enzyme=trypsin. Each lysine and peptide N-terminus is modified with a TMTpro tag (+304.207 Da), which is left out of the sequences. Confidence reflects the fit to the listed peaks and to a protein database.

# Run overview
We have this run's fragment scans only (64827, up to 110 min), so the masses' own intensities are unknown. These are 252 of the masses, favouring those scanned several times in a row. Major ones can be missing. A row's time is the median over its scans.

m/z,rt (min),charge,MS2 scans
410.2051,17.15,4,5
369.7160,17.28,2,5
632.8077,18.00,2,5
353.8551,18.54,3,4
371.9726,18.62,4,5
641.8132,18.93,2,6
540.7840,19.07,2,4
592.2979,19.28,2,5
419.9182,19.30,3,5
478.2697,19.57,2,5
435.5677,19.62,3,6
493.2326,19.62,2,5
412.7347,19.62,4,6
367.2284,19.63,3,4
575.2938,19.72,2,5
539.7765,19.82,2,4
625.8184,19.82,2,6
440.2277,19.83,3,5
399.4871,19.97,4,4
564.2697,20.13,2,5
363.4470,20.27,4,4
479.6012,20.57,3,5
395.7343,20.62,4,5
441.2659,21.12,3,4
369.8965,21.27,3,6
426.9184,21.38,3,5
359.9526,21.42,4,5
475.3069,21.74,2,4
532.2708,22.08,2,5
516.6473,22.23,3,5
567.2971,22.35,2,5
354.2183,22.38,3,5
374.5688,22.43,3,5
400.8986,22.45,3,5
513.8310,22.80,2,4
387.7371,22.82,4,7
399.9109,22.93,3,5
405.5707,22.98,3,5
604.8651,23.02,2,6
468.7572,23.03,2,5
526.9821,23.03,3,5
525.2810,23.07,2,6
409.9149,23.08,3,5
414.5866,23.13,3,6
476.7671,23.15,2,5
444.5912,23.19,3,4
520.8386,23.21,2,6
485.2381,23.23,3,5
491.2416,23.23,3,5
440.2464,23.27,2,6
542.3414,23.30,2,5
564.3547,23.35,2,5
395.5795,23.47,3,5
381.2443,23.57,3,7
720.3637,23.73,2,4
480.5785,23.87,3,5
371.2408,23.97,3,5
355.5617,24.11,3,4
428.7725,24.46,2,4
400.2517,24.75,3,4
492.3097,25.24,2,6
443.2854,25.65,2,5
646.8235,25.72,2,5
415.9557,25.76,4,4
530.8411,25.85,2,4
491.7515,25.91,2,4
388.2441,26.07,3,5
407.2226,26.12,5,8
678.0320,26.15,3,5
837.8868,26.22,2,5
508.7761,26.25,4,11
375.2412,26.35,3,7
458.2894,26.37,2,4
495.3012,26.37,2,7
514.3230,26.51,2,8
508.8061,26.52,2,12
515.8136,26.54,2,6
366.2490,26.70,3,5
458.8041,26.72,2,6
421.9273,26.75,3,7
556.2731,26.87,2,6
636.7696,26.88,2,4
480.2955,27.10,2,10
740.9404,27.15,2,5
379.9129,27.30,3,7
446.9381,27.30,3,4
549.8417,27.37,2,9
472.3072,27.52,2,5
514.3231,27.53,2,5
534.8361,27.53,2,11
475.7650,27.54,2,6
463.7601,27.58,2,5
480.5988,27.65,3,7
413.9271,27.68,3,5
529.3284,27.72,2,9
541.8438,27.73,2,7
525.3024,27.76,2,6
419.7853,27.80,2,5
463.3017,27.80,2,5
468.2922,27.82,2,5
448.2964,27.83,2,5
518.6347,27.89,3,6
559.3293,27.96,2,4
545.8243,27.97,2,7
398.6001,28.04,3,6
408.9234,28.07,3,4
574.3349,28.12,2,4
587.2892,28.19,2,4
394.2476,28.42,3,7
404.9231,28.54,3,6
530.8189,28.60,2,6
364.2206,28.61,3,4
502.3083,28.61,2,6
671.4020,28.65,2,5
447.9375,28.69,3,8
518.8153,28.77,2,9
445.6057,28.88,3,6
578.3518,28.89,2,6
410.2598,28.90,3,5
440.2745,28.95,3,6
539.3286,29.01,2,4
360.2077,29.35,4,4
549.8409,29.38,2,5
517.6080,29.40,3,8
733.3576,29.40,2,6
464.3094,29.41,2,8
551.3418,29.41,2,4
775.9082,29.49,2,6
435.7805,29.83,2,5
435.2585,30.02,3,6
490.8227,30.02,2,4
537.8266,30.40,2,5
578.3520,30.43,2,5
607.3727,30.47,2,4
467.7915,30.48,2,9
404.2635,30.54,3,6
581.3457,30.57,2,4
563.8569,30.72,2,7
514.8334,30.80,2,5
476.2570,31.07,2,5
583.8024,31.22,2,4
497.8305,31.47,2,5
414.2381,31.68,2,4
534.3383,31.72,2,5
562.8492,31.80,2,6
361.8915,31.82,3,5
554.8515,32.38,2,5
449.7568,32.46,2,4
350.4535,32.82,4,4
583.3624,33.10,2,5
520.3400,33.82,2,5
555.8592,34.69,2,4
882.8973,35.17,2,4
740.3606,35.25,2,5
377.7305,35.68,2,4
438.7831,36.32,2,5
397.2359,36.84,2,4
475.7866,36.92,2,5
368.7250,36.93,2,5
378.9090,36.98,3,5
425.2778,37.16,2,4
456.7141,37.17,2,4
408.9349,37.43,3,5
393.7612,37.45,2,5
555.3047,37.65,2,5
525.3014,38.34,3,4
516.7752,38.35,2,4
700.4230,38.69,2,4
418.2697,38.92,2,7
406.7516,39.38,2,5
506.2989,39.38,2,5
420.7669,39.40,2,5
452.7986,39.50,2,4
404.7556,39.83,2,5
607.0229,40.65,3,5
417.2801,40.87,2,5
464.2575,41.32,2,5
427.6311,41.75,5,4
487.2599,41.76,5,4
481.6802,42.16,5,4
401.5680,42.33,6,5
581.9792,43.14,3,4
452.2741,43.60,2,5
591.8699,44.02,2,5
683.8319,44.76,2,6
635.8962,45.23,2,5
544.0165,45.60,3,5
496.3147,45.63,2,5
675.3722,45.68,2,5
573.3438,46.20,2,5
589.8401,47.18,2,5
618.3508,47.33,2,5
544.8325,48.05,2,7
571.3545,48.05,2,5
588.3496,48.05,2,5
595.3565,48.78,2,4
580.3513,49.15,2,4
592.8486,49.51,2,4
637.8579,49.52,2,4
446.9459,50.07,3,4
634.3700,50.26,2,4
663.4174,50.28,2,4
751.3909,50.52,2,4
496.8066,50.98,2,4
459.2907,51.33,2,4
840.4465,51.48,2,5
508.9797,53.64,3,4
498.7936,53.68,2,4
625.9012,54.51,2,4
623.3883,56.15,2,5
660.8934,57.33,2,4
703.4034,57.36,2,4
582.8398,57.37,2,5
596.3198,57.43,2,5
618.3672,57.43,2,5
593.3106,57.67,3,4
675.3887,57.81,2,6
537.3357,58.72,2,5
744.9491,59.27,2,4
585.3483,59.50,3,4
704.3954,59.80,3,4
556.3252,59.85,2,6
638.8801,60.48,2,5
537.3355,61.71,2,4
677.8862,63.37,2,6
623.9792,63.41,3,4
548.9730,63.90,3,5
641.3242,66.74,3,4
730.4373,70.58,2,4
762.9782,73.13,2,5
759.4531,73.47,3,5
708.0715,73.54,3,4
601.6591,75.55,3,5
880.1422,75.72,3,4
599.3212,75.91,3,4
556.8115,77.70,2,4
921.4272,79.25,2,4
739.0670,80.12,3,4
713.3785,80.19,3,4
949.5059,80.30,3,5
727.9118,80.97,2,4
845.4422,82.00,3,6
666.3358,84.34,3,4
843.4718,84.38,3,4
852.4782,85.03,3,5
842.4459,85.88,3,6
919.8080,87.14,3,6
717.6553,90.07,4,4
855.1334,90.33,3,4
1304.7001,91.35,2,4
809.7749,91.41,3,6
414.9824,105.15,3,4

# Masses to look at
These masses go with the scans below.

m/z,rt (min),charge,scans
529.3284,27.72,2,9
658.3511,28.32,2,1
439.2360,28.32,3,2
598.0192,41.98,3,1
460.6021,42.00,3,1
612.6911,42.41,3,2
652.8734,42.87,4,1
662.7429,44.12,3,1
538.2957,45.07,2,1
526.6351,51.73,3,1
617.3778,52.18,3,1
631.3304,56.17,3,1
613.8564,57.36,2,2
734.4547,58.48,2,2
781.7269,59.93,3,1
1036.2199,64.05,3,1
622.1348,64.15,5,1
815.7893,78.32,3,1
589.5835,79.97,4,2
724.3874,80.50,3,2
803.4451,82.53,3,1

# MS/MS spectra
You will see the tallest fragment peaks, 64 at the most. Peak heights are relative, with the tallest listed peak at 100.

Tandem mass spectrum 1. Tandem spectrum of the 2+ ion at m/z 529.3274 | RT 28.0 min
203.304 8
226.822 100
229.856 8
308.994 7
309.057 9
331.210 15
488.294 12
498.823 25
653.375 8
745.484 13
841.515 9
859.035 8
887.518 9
Candidates, best first: no peptide assigned

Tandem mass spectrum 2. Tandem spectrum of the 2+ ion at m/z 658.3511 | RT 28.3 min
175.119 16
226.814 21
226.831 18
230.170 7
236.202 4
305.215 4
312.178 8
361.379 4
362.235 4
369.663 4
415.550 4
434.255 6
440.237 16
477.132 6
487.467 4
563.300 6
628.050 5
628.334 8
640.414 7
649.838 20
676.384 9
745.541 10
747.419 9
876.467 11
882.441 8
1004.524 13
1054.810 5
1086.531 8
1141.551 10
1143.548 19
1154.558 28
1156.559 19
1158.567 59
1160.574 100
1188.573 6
Candidates, best first:
1) EEIAEQHR (high, 99%)
Marked peaks: [(175.119, "y1"), (305.215, "intact tag"), (312.178, "y2"), (434.255, "b1"), (440.237, "y3"), (563.300, "b2"), (649.838, "p-NH3²⁺"), (676.384, "b3"), (747.419, "b4"), (876.467, "b5"), (882.441, "y7"), (1004.524, "b6")]

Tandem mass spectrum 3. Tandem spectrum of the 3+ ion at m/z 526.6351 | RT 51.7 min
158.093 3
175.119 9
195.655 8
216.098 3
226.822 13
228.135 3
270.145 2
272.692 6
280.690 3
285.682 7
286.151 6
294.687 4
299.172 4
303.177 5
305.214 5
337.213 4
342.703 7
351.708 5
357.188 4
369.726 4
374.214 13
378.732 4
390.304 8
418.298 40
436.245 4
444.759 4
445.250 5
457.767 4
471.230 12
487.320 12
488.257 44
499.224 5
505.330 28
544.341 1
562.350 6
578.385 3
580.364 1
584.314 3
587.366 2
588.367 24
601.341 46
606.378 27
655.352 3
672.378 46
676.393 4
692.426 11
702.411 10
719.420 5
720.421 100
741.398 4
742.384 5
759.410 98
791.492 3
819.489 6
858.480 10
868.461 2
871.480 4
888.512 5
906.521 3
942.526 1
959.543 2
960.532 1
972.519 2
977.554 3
Candidates, best first:
1) ISTNVSAINAQR (high, 99%)
Marked peaks: [(158.093, "y1-NH3"), (175.119, "y1"), (216.098, "int(TN)"), (228.135, "int(IN)"), (286.151, "y2-NH3"), (299.172, "int(AIN)"), (303.177, "y2"), (305.214, "intact tag"), (357.188, "y3-NH3"), (374.214, "y3"), (390.304, "a1"), (418.298, "b1"), (471.230, "y4-NH3"), (487.320, "b2-H2O"), (488.257, "y4"), (505.330, "b2"), (578.385, "a3"), (584.314, "y5-NH3"), (588.367, "b3-H2O"), (601.341, "y5"), (606.378, "b3"), (655.352, "y6-NH3"), (672.378, "y6"), (692.426, "a4"), (702.411, "b4-H2O"), (720.421, "b4"), (741.398, "y7-H2O"), (742.384, "y7-NH3"), (759.410, "y7"), (791.492, "a5"), (819.489, "b5"), (858.480, "y8"), (888.512, "b6-H2O"), (906.521, "b6"), (959.543, "b7-H2O"), (960.532, "b7-NH3"), (972.519, "y9"), (977.554, "b7")]

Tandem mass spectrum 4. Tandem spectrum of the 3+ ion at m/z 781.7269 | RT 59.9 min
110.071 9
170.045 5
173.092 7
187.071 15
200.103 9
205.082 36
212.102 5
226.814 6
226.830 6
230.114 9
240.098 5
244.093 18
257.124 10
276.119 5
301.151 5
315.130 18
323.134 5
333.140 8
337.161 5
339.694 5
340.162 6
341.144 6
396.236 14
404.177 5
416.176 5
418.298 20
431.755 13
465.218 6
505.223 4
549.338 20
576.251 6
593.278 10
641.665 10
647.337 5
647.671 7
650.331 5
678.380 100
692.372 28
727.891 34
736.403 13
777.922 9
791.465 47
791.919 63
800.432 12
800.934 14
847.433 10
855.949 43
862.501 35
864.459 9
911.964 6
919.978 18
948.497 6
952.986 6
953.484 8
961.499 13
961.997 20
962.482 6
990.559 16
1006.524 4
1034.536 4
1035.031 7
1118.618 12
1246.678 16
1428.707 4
Candidates, best first:
1) LMEIAQQQHAQQQTAGADA (high, 99%)
Marked peaks: [(110.071, "immonium H"), (173.092, "int(TA)"), (187.071, "y2-H2O"), (200.103, "int(AQ)"), (205.082, "y2"), (212.102, "int(QT-H2O)"), (230.114, "int(QT)"), (244.093, "int(GAD)"), (257.124, "int(QQ)"), (276.119, "y3"), (301.151, "int(QTA)"), (315.130, "y4-H2O"), (333.140, "y4"), (337.161, "int(QHA)"), (404.177, "y5"), (418.298, "b1"), (465.218, "int(QQHA)"), (505.223, "y6"), (549.338, "b2"), (678.380, "b3"), (692.372, "b9²⁺"), (727.891, "b10²⁺"), (791.465, "b4"), (791.919, "b11²⁺"), (847.433, "b12-NH3²⁺"), (855.949, "b12²⁺"), (862.501, "b5"), (919.978, "b13²⁺"), (961.499, "b14-H2O²⁺"), (961.997, "b14-NH3²⁺"), (990.559, "b6"), (1034.536, "b16²⁺"), (1035.031, "b16²⁺ 13C"), (1118.618, "b7"), (1246.678, "b8")]

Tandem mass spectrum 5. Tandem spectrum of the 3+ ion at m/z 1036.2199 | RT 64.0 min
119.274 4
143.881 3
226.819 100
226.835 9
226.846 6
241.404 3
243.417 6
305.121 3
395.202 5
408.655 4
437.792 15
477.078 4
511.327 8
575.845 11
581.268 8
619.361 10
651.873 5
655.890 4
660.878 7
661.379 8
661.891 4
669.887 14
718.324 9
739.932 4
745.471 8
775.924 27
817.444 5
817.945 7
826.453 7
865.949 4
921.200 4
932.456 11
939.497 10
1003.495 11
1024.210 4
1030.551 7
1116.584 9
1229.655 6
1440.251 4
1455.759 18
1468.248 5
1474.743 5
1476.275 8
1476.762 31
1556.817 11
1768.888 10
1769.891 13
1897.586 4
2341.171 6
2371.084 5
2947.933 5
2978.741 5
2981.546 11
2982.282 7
Candidates, best first:
1) KHFESTPDTPEIIATIHGEGYR (high, 99%)
Marked peaks: [(395.202, "y3"), (437.792, "b2²⁺"), (511.327, "b3²⁺"), (575.845, "b4²⁺"), (581.268, "y5"), (619.361, "b5²⁺"), (660.878, "b6-H2O²⁺"), (661.379, "b6-NH3²⁺"), (669.887, "b6²⁺"), (718.324, "y6"), (775.924, "b8²⁺"), (817.444, "b9-H2O²⁺"), (817.945, "b9-NH3²⁺"), (826.453, "b9²⁺"), (932.456, "y8"), (939.497, "b11²⁺"), (1003.495, "y9"), (1030.551, "p-NH3³⁺"), (1116.584, "y10"), (1229.655, "y11"), (1455.759, "y13"), (1556.817, "y14"), (1768.888, "y16"), (1769.891, "y16 13C")]

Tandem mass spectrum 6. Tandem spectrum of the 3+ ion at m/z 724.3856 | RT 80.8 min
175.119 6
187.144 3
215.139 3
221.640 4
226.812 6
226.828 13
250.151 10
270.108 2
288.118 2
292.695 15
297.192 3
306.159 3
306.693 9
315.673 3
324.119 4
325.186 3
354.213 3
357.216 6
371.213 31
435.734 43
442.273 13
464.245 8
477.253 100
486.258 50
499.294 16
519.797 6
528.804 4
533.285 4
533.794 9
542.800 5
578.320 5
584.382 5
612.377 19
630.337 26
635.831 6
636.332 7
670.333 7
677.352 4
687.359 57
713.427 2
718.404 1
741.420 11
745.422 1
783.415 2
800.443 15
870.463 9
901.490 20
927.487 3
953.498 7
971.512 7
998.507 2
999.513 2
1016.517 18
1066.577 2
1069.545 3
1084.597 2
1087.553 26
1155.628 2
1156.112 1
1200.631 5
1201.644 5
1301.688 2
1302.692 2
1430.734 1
Candidates, best first:
1) HGLEQ(deam)TIADTLGPGGIMR (high, 99%)
Marked peaks: [(175.119, "y1"), (187.144, "int(TI-CO)"), (215.139, "int(TI)"), (221.640, "b1²⁺"), (250.151, "b2²⁺"), (270.108, "int(ADT-H2O)"), (288.118, "int(ADT)"), (306.159, "y2"), (306.693, "b3²⁺"), (315.673, "y6²⁺"), (325.186, "int(LGPG)"), (371.213, "b4²⁺"), (435.734, "b5²⁺"), (442.273, "b1"), (477.253, "b6-H2O²⁺"), (486.258, "b6²⁺"), (499.294, "b2"), (533.285, "y5"), (533.794, "b7-H2O²⁺"), (542.800, "b7²⁺"), (578.320, "b8²⁺"), (584.382, "a3"), (612.377, "b3"), (630.337, "y6"), (635.831, "b9²⁺"), (636.332, "b9²⁺ 13C"), (670.333, "y7-NH3"), (677.352, "b10-H2O²⁺"), (687.359, "y7"), (713.427, "a4"), (741.420, "b4"), (783.415, "y8-NH3"), (800.443, "y8"), (870.463, "b5"), (901.490, "y9"), (953.498, "b6-H2O"), (971.512, "b6"), (998.507, "y10-H2O"), (999.513, "y10-H2O 13C"), (1016.517, "y10"), (1066.577, "b7-H2O"), (1069.545, "y11-H2O"), (1084.597, "b7"), (1087.553, "y11"), (1155.628, "b8"), (1200.631, "y12"), (1201.644, "y12 13C"), (1301.688, "y13"), (1302.692, "y13 13C"), (1430.734, "y14")]

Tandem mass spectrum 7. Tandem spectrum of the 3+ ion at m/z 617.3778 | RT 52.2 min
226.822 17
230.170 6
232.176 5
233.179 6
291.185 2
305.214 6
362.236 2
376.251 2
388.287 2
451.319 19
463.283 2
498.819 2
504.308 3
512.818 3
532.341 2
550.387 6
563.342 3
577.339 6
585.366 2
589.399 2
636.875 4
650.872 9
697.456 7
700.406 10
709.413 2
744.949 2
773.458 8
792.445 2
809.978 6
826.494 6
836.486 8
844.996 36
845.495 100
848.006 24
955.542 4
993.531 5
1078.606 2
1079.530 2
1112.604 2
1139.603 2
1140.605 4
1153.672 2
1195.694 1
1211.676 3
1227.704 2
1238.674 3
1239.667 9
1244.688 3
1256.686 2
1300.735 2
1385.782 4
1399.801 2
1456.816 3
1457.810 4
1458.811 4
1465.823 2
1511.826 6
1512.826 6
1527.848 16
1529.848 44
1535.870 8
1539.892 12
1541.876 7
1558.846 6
Candidates, best first:
1) GTKEEFVK (high, 99%)
Marked peaks: [(305.214, "intact tag"), (362.236, "b1"), (451.319, "y1"), (463.283, "b2"), (504.308, "b4-NH3²⁺"), (512.818, "b4²⁺"), (550.387, "y2"), (577.339, "b5²⁺"), (650.872, "b6²⁺"), (697.456, "y3"), (700.406, "b7²⁺"), (744.949, "y7²⁺"), (826.494, "y4"), (955.542, "y5"), (1153.672, "b5"), (1300.735, "b6"), (1399.801, "b7")]

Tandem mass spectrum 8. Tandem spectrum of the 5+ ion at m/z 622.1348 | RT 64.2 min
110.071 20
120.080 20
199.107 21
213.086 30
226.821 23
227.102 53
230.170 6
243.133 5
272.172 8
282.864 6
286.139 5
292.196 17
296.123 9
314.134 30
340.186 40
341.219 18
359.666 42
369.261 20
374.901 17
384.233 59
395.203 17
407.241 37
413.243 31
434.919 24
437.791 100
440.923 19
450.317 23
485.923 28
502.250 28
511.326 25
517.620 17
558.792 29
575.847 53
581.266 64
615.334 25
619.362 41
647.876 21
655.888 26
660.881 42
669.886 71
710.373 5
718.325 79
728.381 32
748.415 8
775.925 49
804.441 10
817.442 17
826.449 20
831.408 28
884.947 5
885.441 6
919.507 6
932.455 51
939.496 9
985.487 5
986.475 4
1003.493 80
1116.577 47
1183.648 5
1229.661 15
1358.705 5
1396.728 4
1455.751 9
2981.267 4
Same neutral mass as scan 5, in a different charge state and at about the same time. Recurring here: that scan's y3, y5, y6, y8, y9, y10, y11 and y13.
Candidates, best first:
1) KHFESTPDTPEIIATIHGEGYR (high, 99%)
Marked peaks: [(110.071, "immonium H"), (120.080, "immonium F"), (199.107, "int(TP)"), (213.086, "int(PD)"), (227.102, "int(PE)"), (243.133, "int(EI)"), (286.139, "int(STP)"), (292.196, "b2³⁺"), (296.123, "int(TPD-H2O)"), (314.134, "int(TPD)"), (340.186, "int(PEI)"), (341.219, "b3³⁺"), (359.666, "y6²⁺"), (369.261, "b1²⁺"), (384.233, "b4³⁺"), (395.203, "y3"), (413.243, "b5³⁺"), (437.791, "b2²⁺"), (485.923, "y13³⁺"), (502.250, "y9²⁺"), (511.326, "b3²⁺"), (517.620, "b8³⁺"), (558.792, "y10²⁺"), (575.847, "b4²⁺"), (581.266, "y5"), (615.334, "y11²⁺"), (619.362, "b5²⁺"), (660.881, "b6-H2O²⁺"), (669.886, "b6²⁺"), (718.325, "y6"), (728.381, "y13²⁺"), (775.925, "b8²⁺"), (817.442, "b9-H2O²⁺"), (826.449, "b9²⁺"), (831.408, "y7"), (884.947, "y16²⁺"), (885.441, "y16²⁺ 13C"), (932.455, "y8"), (939.496, "b11²⁺"), (985.487, "y9-H2O"), (986.475, "y9-NH3"), (1003.493, "y9"), (1116.577, "y10"), (1229.661, "y11"), (1358.705, "y12"), (1455.751, "y13")]

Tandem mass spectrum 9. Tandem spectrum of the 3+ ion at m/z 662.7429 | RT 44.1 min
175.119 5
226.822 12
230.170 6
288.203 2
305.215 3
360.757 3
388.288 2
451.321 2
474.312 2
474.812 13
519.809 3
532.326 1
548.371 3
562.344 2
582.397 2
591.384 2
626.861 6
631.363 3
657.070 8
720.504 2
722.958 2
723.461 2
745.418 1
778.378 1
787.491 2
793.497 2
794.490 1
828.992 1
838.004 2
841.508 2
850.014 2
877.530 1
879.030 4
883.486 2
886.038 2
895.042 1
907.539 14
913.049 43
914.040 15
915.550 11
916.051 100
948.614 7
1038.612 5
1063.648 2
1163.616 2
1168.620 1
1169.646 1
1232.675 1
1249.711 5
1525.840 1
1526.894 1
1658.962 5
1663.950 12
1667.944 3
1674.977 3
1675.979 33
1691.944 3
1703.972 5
Candidates, best first:
1) KGEDVEKLR (high, 99%)
Marked peaks: [(175.119, "y1"), (288.203, "y2"), (305.215, "intact tag"), (360.757, "y3²⁺"), (474.812, "y5²⁺"), (519.809, "b4²⁺"), (532.326, "y6²⁺"), (657.070, "p-NH3³⁺"), (720.504, "y3"), (841.508, "b7-NH3²⁺"), (850.014, "b7²⁺"), (948.614, "y5"), (1038.612, "b4"), (1063.648, "y6"), (1232.675, "y8-NH3"), (1249.711, "y8")]

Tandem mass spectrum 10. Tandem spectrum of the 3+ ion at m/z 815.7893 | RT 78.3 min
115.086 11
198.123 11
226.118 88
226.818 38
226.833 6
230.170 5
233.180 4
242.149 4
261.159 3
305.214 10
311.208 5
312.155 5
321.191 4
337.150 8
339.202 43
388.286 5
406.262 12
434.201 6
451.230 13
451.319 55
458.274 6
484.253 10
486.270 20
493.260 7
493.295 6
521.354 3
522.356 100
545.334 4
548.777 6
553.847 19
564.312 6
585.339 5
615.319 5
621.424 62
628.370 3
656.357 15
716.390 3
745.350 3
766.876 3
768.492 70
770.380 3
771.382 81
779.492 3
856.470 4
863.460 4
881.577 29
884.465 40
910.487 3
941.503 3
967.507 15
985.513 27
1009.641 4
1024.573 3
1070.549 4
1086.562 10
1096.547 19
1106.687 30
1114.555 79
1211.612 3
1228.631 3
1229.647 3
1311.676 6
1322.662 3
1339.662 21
Candidates, best first:
1) TSYDITEPQPQLFVAK (high, 99%)
Marked peaks: [(198.123, "int(PQ-CO)"), (226.118, "int(PQ)"), (242.149, "int(QL)"), (261.159, "int(LF)"), (305.214, "intact tag"), (339.202, "int(PQL)"), (406.262, "b1"), (451.230, "int(PQPQ)"), (451.319, "y1"), (486.270, "int(PQLF)"), (493.295, "b2"), (522.356, "y2"), (545.334, "y7-NH3²⁺"), (553.847, "y7²⁺"), (564.312, "int(PQPQL)"), (585.339, "int(PQLFV)"), (621.424, "y3"), (656.357, "b3"), (768.492, "y4"), (771.382, "b4"), (856.470, "a5"), (881.577, "y5"), (884.465, "b5"), (967.507, "b6-H2O"), (985.513, "b6"), (1009.641, "y6"), (1086.562, "a7"), (1096.547, "b7-H2O"), (1106.687, "y7"), (1114.555, "b7"), (1211.612, "b8"), (1311.676, "a9"), (1339.662, "b9")]

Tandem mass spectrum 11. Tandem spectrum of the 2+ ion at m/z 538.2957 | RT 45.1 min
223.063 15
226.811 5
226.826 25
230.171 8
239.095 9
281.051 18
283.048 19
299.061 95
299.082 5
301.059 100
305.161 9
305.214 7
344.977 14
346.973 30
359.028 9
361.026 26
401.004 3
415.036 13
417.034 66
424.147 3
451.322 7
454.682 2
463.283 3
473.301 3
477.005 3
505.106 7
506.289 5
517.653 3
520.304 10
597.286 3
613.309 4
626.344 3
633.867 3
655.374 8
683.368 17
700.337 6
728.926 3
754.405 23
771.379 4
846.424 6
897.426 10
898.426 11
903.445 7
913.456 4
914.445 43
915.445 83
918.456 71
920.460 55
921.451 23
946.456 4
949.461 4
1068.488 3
Candidates, best first:
1) ASGYAFR (fairly high, 90%)
Marked peaks: [(305.161, "y2-NH3"), (305.214, "intact tag"), (463.283, "b2"), (520.304, "b3"), (613.309, "y5"), (655.374, "a4"), (683.368, "b4"), (700.337, "y6"), (754.405, "b5")]

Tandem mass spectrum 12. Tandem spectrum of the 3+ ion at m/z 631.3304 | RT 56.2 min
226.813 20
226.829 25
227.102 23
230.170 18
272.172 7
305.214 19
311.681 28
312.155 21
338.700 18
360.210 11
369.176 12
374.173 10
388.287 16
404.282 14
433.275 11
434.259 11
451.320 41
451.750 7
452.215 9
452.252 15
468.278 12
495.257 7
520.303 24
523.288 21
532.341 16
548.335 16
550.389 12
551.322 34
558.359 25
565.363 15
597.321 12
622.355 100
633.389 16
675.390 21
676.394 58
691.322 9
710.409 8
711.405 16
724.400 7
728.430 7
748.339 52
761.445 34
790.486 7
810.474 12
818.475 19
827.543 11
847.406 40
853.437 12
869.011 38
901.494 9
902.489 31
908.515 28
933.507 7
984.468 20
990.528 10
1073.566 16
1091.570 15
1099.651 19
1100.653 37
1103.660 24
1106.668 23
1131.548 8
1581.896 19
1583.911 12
Candidates, best first:
1) TNLQFHVGGAGEAMR (high, 99%)
Marked peaks: [(305.214, "intact tag"), (520.303, "b2"), (523.288, "b6²⁺"), (633.389, "b3"), (691.322, "y7"), (748.339, "y8"), (761.445, "b4"), (847.406, "y9"), (908.515, "b5"), (984.468, "y10")]

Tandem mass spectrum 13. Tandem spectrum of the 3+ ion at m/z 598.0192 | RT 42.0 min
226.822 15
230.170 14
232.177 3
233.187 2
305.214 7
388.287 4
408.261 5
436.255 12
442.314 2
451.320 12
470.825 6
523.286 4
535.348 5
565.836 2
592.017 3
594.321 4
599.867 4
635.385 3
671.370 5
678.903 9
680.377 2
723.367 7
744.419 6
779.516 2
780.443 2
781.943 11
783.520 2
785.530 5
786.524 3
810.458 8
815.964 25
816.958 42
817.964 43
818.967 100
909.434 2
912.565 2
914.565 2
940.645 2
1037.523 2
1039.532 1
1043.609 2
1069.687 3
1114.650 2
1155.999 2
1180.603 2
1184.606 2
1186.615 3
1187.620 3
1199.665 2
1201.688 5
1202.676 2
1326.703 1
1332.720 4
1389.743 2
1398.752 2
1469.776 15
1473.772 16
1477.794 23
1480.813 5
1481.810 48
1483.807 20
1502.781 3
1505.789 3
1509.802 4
Candidates, best first:
1) MSAEEGKK (high, 99%)
Marked peaks: [(305.214, "intact tag"), (408.261, "a1"), (436.255, "b1"), (442.314, "y2²⁺"), (451.320, "y1"), (470.825, "y3²⁺"), (523.286, "b2"), (535.348, "y4²⁺"), (592.017, "p-H2O³⁺"), (594.321, "b3"), (599.867, "y5²⁺"), (635.385, "y6²⁺"), (671.370, "b7²⁺"), (678.903, "y7²⁺"), (723.367, "b4"), (909.434, "b6"), (940.645, "y3"), (1069.687, "y4")]

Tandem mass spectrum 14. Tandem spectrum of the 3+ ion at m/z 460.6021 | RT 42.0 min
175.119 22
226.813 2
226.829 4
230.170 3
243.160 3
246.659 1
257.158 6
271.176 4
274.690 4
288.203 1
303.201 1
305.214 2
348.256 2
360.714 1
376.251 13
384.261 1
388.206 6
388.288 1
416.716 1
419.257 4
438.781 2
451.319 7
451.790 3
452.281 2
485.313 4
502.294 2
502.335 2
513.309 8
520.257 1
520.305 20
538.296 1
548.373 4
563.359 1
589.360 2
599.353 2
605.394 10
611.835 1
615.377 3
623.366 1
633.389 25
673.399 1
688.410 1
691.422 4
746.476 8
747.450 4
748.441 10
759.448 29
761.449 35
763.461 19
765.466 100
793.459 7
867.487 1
Candidates, best first:
1) AHFDGPK (high, 99%)
Marked peaks: [(257.158, "b2²⁺"), (274.690, "y2²⁺"), (303.201, "y3²⁺"), (305.214, "intact tag"), (348.256, "a1"), (360.714, "y4²⁺"), (376.251, "b1"), (388.206, "b4²⁺"), (416.716, "b5²⁺"), (451.319, "y1"), (485.313, "a2"), (513.309, "b2"), (548.373, "y2"), (605.394, "y3"), (867.487, "y5")]

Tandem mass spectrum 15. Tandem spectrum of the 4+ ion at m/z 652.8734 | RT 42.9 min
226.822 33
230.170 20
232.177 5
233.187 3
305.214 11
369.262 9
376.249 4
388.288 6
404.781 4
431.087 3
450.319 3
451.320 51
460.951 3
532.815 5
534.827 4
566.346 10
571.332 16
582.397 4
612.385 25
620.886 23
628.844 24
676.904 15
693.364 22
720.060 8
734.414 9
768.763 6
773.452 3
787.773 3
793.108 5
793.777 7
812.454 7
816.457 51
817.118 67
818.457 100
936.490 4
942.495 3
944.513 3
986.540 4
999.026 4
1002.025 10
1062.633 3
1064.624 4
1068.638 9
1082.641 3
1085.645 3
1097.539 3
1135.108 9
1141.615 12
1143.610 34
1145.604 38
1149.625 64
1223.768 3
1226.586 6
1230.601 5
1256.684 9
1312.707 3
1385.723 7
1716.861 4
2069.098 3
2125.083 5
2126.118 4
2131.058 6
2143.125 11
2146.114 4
Candidates, best first:
1) KAMSDDEPKQDK (high, 99%)
Marked peaks: [(305.214, "intact tag"), (369.262, "b1²⁺"), (404.781, "b2²⁺"), (451.320, "y1"), (566.346, "y2"), (571.332, "b5²⁺"), (612.385, "y5²⁺"), (628.844, "b6²⁺"), (676.904, "y6²⁺"), (693.364, "b7²⁺"), (720.060, "b11³⁺"), (734.414, "y7²⁺"), (773.452, "int(PKQD)"), (936.490, "y11²⁺"), (1223.768, "y5"), (1256.684, "b6"), (1385.723, "b7")]

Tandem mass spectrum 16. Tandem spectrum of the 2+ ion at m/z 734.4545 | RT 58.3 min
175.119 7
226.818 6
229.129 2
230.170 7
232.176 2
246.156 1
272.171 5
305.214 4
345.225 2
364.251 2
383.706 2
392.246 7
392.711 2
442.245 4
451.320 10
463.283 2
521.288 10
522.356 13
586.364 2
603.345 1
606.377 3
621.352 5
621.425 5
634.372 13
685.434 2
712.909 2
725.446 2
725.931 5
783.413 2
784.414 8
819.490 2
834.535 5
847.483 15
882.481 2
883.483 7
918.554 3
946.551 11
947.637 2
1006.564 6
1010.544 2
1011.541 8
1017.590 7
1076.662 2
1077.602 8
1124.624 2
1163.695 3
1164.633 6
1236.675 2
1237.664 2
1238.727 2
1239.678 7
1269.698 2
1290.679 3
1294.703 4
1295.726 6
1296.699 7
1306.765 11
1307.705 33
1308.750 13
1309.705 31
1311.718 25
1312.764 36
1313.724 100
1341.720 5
Candidates, best first:
1) SELVNVAK (high, 99%)
Marked peaks: [(305.214, "intact tag"), (364.251, "a1"), (392.246, "b1"), (451.320, "y1"), (521.288, "b2"), (522.356, "y2"), (606.377, "a3"), (621.425, "y3"), (634.372, "b3"), (725.446, "p-H2O²⁺"), (819.490, "a5"), (834.535, "y5"), (847.483, "b5"), (918.554, "a6"), (946.551, "b6"), (1017.590, "b7"), (1076.662, "y7")]
Likely also present: SAGTYVQIVAR/2 at m/z 734.93, with y1 175.119, y2 246.156, y3 345.225, b2 463.283, y5 586.364, b4 621.352, y6 685.434, b5 784.414, b6 883.483, y9 1006.564, b7 1011.541, y10 1077.602, b8 1124.624

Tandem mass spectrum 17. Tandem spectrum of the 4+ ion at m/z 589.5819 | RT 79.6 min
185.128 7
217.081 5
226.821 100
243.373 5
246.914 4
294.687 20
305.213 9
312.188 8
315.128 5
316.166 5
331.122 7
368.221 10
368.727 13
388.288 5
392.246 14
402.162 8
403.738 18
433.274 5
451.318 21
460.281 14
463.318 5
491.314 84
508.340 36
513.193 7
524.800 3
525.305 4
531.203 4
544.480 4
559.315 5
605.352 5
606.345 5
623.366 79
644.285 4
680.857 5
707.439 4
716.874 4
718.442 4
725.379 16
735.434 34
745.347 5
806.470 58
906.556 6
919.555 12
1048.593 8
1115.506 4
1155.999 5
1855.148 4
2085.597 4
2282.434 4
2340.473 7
Candidates, best first:
1) SVPFALESENAVALN(deam)GK (high, 99%)
Marked peaks: [(185.128, "int(AL)"), (217.081, "int(ES)"), (305.213, "intact tag"), (312.188, "y3²⁺"), (315.128, "int(ENA)"), (316.166, "int(PFA)"), (331.122, "int(SEN)"), (368.727, "y4²⁺"), (392.246, "b1"), (402.162, "int(SENA)"), (451.318, "y1"), (463.318, "a2"), (491.314, "b2"), (508.340, "y2"), (605.352, "y3-H2O"), (606.345, "y3-NH3"), (623.366, "y3"), (707.439, "a4"), (718.442, "y4-H2O"), (735.434, "b4"), (806.470, "b5"), (906.556, "y6"), (919.555, "b6"), (1048.593, "b7")]

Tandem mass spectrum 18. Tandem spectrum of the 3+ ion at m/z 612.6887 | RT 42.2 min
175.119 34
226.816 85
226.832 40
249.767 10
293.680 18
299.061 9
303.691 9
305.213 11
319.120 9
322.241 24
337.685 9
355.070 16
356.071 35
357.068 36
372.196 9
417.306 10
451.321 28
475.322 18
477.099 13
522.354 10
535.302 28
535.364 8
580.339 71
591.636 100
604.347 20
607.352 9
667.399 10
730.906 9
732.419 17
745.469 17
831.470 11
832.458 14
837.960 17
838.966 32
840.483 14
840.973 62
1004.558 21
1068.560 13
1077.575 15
Candidates, best first: no reliable match

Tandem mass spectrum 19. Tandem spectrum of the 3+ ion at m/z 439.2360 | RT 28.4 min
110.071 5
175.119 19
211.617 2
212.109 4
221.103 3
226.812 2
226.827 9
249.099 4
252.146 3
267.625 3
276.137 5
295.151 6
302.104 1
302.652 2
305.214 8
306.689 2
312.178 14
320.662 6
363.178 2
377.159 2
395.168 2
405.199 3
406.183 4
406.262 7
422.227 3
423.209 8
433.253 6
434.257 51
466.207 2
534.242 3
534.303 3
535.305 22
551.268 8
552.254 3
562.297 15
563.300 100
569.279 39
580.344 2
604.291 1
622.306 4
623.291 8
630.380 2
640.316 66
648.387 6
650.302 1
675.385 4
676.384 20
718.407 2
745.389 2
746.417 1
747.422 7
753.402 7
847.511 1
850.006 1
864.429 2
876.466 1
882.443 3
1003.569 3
Same neutral mass as scan 2, at another charge and at about the same time. Recurring here: scan 2's b1, b2, b3, b4, b5, y1, y2 and y7.
Candidates, best first:
1) EEIAEQHR (high, 99%)
Marked peaks: [(110.071, "immonium H"), (175.119, "y1"), (212.109, "y3-NH3²⁺"), (276.137, "y4-H2O²⁺"), (295.151, "y2-NH3"), (305.214, "intact tag"), (312.178, "y2"), (320.662, "y5²⁺"), (377.159, "int(EQH-H2O)"), (395.168, "int(EQH)"), (406.262, "a1"), (422.227, "y3-H2O"), (423.209, "y3-NH3"), (434.257, "b1"), (466.207, "int(AEQH)"), (535.305, "a2"), (551.268, "y4-H2O"), (552.254, "y4-NH3"), (563.300, "b2"), (569.279, "y4"), (622.306, "y5-H2O"), (623.291, "y5-NH3"), (640.316, "y5"), (648.387, "a3"), (676.384, "b3"), (747.422, "b4"), (753.402, "y6"), (864.429, "y7-H2O"), (876.466, "b5"), (882.443, "y7")]

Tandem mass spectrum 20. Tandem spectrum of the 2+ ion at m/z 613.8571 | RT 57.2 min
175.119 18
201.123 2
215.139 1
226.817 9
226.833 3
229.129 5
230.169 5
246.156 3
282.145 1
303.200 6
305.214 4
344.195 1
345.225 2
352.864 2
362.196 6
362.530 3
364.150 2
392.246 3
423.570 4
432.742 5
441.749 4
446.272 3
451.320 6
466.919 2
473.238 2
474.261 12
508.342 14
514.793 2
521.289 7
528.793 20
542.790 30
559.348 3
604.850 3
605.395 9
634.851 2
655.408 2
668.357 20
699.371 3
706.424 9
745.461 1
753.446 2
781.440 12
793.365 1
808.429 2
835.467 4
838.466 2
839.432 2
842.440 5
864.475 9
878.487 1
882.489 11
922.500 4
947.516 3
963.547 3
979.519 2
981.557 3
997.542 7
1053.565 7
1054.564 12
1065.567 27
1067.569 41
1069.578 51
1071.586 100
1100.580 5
Candidates, best first:
1) SEFITVAR (high, 99%)
Marked peaks: [(175.119, "y1"), (229.129, "y2-NH3"), (246.156, "y2"), (305.214, "intact tag"), (345.225, "y3"), (392.246, "b1"), (446.272, "y4"), (521.289, "b2"), (604.850, "p-H2O²⁺"), (668.357, "b3"), (706.424, "y6"), (753.446, "a4"), (781.440, "b4"), (835.467, "y7"), (864.475, "b5-H2O"), (882.489, "b5"), (963.547, "b6-H2O"), (981.557, "b6")]

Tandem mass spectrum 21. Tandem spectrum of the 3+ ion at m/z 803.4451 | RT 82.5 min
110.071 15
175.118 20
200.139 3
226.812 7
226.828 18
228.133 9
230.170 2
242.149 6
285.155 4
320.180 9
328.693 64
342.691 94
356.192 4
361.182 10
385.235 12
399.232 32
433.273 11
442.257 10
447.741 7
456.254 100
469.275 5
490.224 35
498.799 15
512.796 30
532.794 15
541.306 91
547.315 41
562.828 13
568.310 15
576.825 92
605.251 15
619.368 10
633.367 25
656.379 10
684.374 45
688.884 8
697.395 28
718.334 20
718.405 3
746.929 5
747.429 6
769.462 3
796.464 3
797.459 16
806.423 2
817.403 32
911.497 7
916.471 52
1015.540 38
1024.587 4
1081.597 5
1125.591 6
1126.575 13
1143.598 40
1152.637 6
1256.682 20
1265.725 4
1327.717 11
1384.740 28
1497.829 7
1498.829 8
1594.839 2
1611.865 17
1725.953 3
Candidates, best first:
1) QNHINLGAIQVVVLDEADR (high, 99%)
Marked peaks: [(110.071, "immonium H"), (175.118, "y1"), (200.139, "int(IN-CO)"), (228.133, "int(IN)"), (242.149, "int(IQ)"), (285.155, "int(NLG)"), (342.691, "b3²⁺"), (356.192, "int(NLGA)"), (361.182, "y3"), (399.232, "b4²⁺"), (433.273, "b1"), (447.741, "b5-NH3²⁺"), (456.254, "b5²⁺"), (490.224, "y4"), (512.796, "b6²⁺"), (532.794, "b7-NH3²⁺"), (541.306, "b7²⁺"), (547.315, "b2"), (568.310, "b8-NH3²⁺"), (576.825, "b8²⁺"), (605.251, "y5"), (633.367, "b9²⁺"), (656.379, "a3"), (684.374, "b3"), (688.884, "b10-NH3²⁺"), (697.395, "b10²⁺"), (718.334, "y6"), (746.929, "b11²⁺"), (747.429, "b11²⁺ 13C"), (769.462, "a4"), (796.464, "b12²⁺"), (797.459, "b4"), (817.403, "y7"), (911.497, "b5"), (916.471, "y8"), (1015.540, "y9"), (1024.587, "b6"), (1081.597, "b7"), (1125.591, "y10-H2O"), (1126.575, "y10-NH3"), (1143.598, "y10"), (1152.637, "b8"), (1256.682, "y11"), (1265.725, "b9"), (1327.717, "y12"), (1384.740, "y13"), (1497.829, "y14"), (1498.829, "y14 13C"), (1594.839, "y15-NH3"), (1611.865, "y15")]

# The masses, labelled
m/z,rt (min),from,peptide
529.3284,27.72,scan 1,unlabelled
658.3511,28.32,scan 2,EEIAEQHR
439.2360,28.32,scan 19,EEIAEQHR
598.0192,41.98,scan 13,MSAEEGKK
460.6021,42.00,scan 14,AHFDGPK
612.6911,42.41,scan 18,unlabelled
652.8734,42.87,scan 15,KAMSDDEPKQDK
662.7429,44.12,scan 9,KGEDVEKLR
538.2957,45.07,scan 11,ASGYAFR
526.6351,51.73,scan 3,ISTNVSAINAQR
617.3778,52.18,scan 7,GTKEEFVK
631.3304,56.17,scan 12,TNLQFHVGGAGEAMR
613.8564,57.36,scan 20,SEFITVAR
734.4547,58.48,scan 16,SELVNVAK
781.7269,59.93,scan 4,LMEIAQQQHAQQQTAGADA
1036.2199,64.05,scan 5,KHFESTPDTPEIIATIHGEGYR
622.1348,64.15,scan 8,KHFESTPDTPEIIATIHGEGYR
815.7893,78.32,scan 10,TSYDITEPQPQLFVAK
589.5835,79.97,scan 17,SVPFALESENAVALN(deam)GK
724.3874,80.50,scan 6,HGLEQ(deam)TIADTLGPGGIMR
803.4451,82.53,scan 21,QNHINLGAIQVVVLDEADR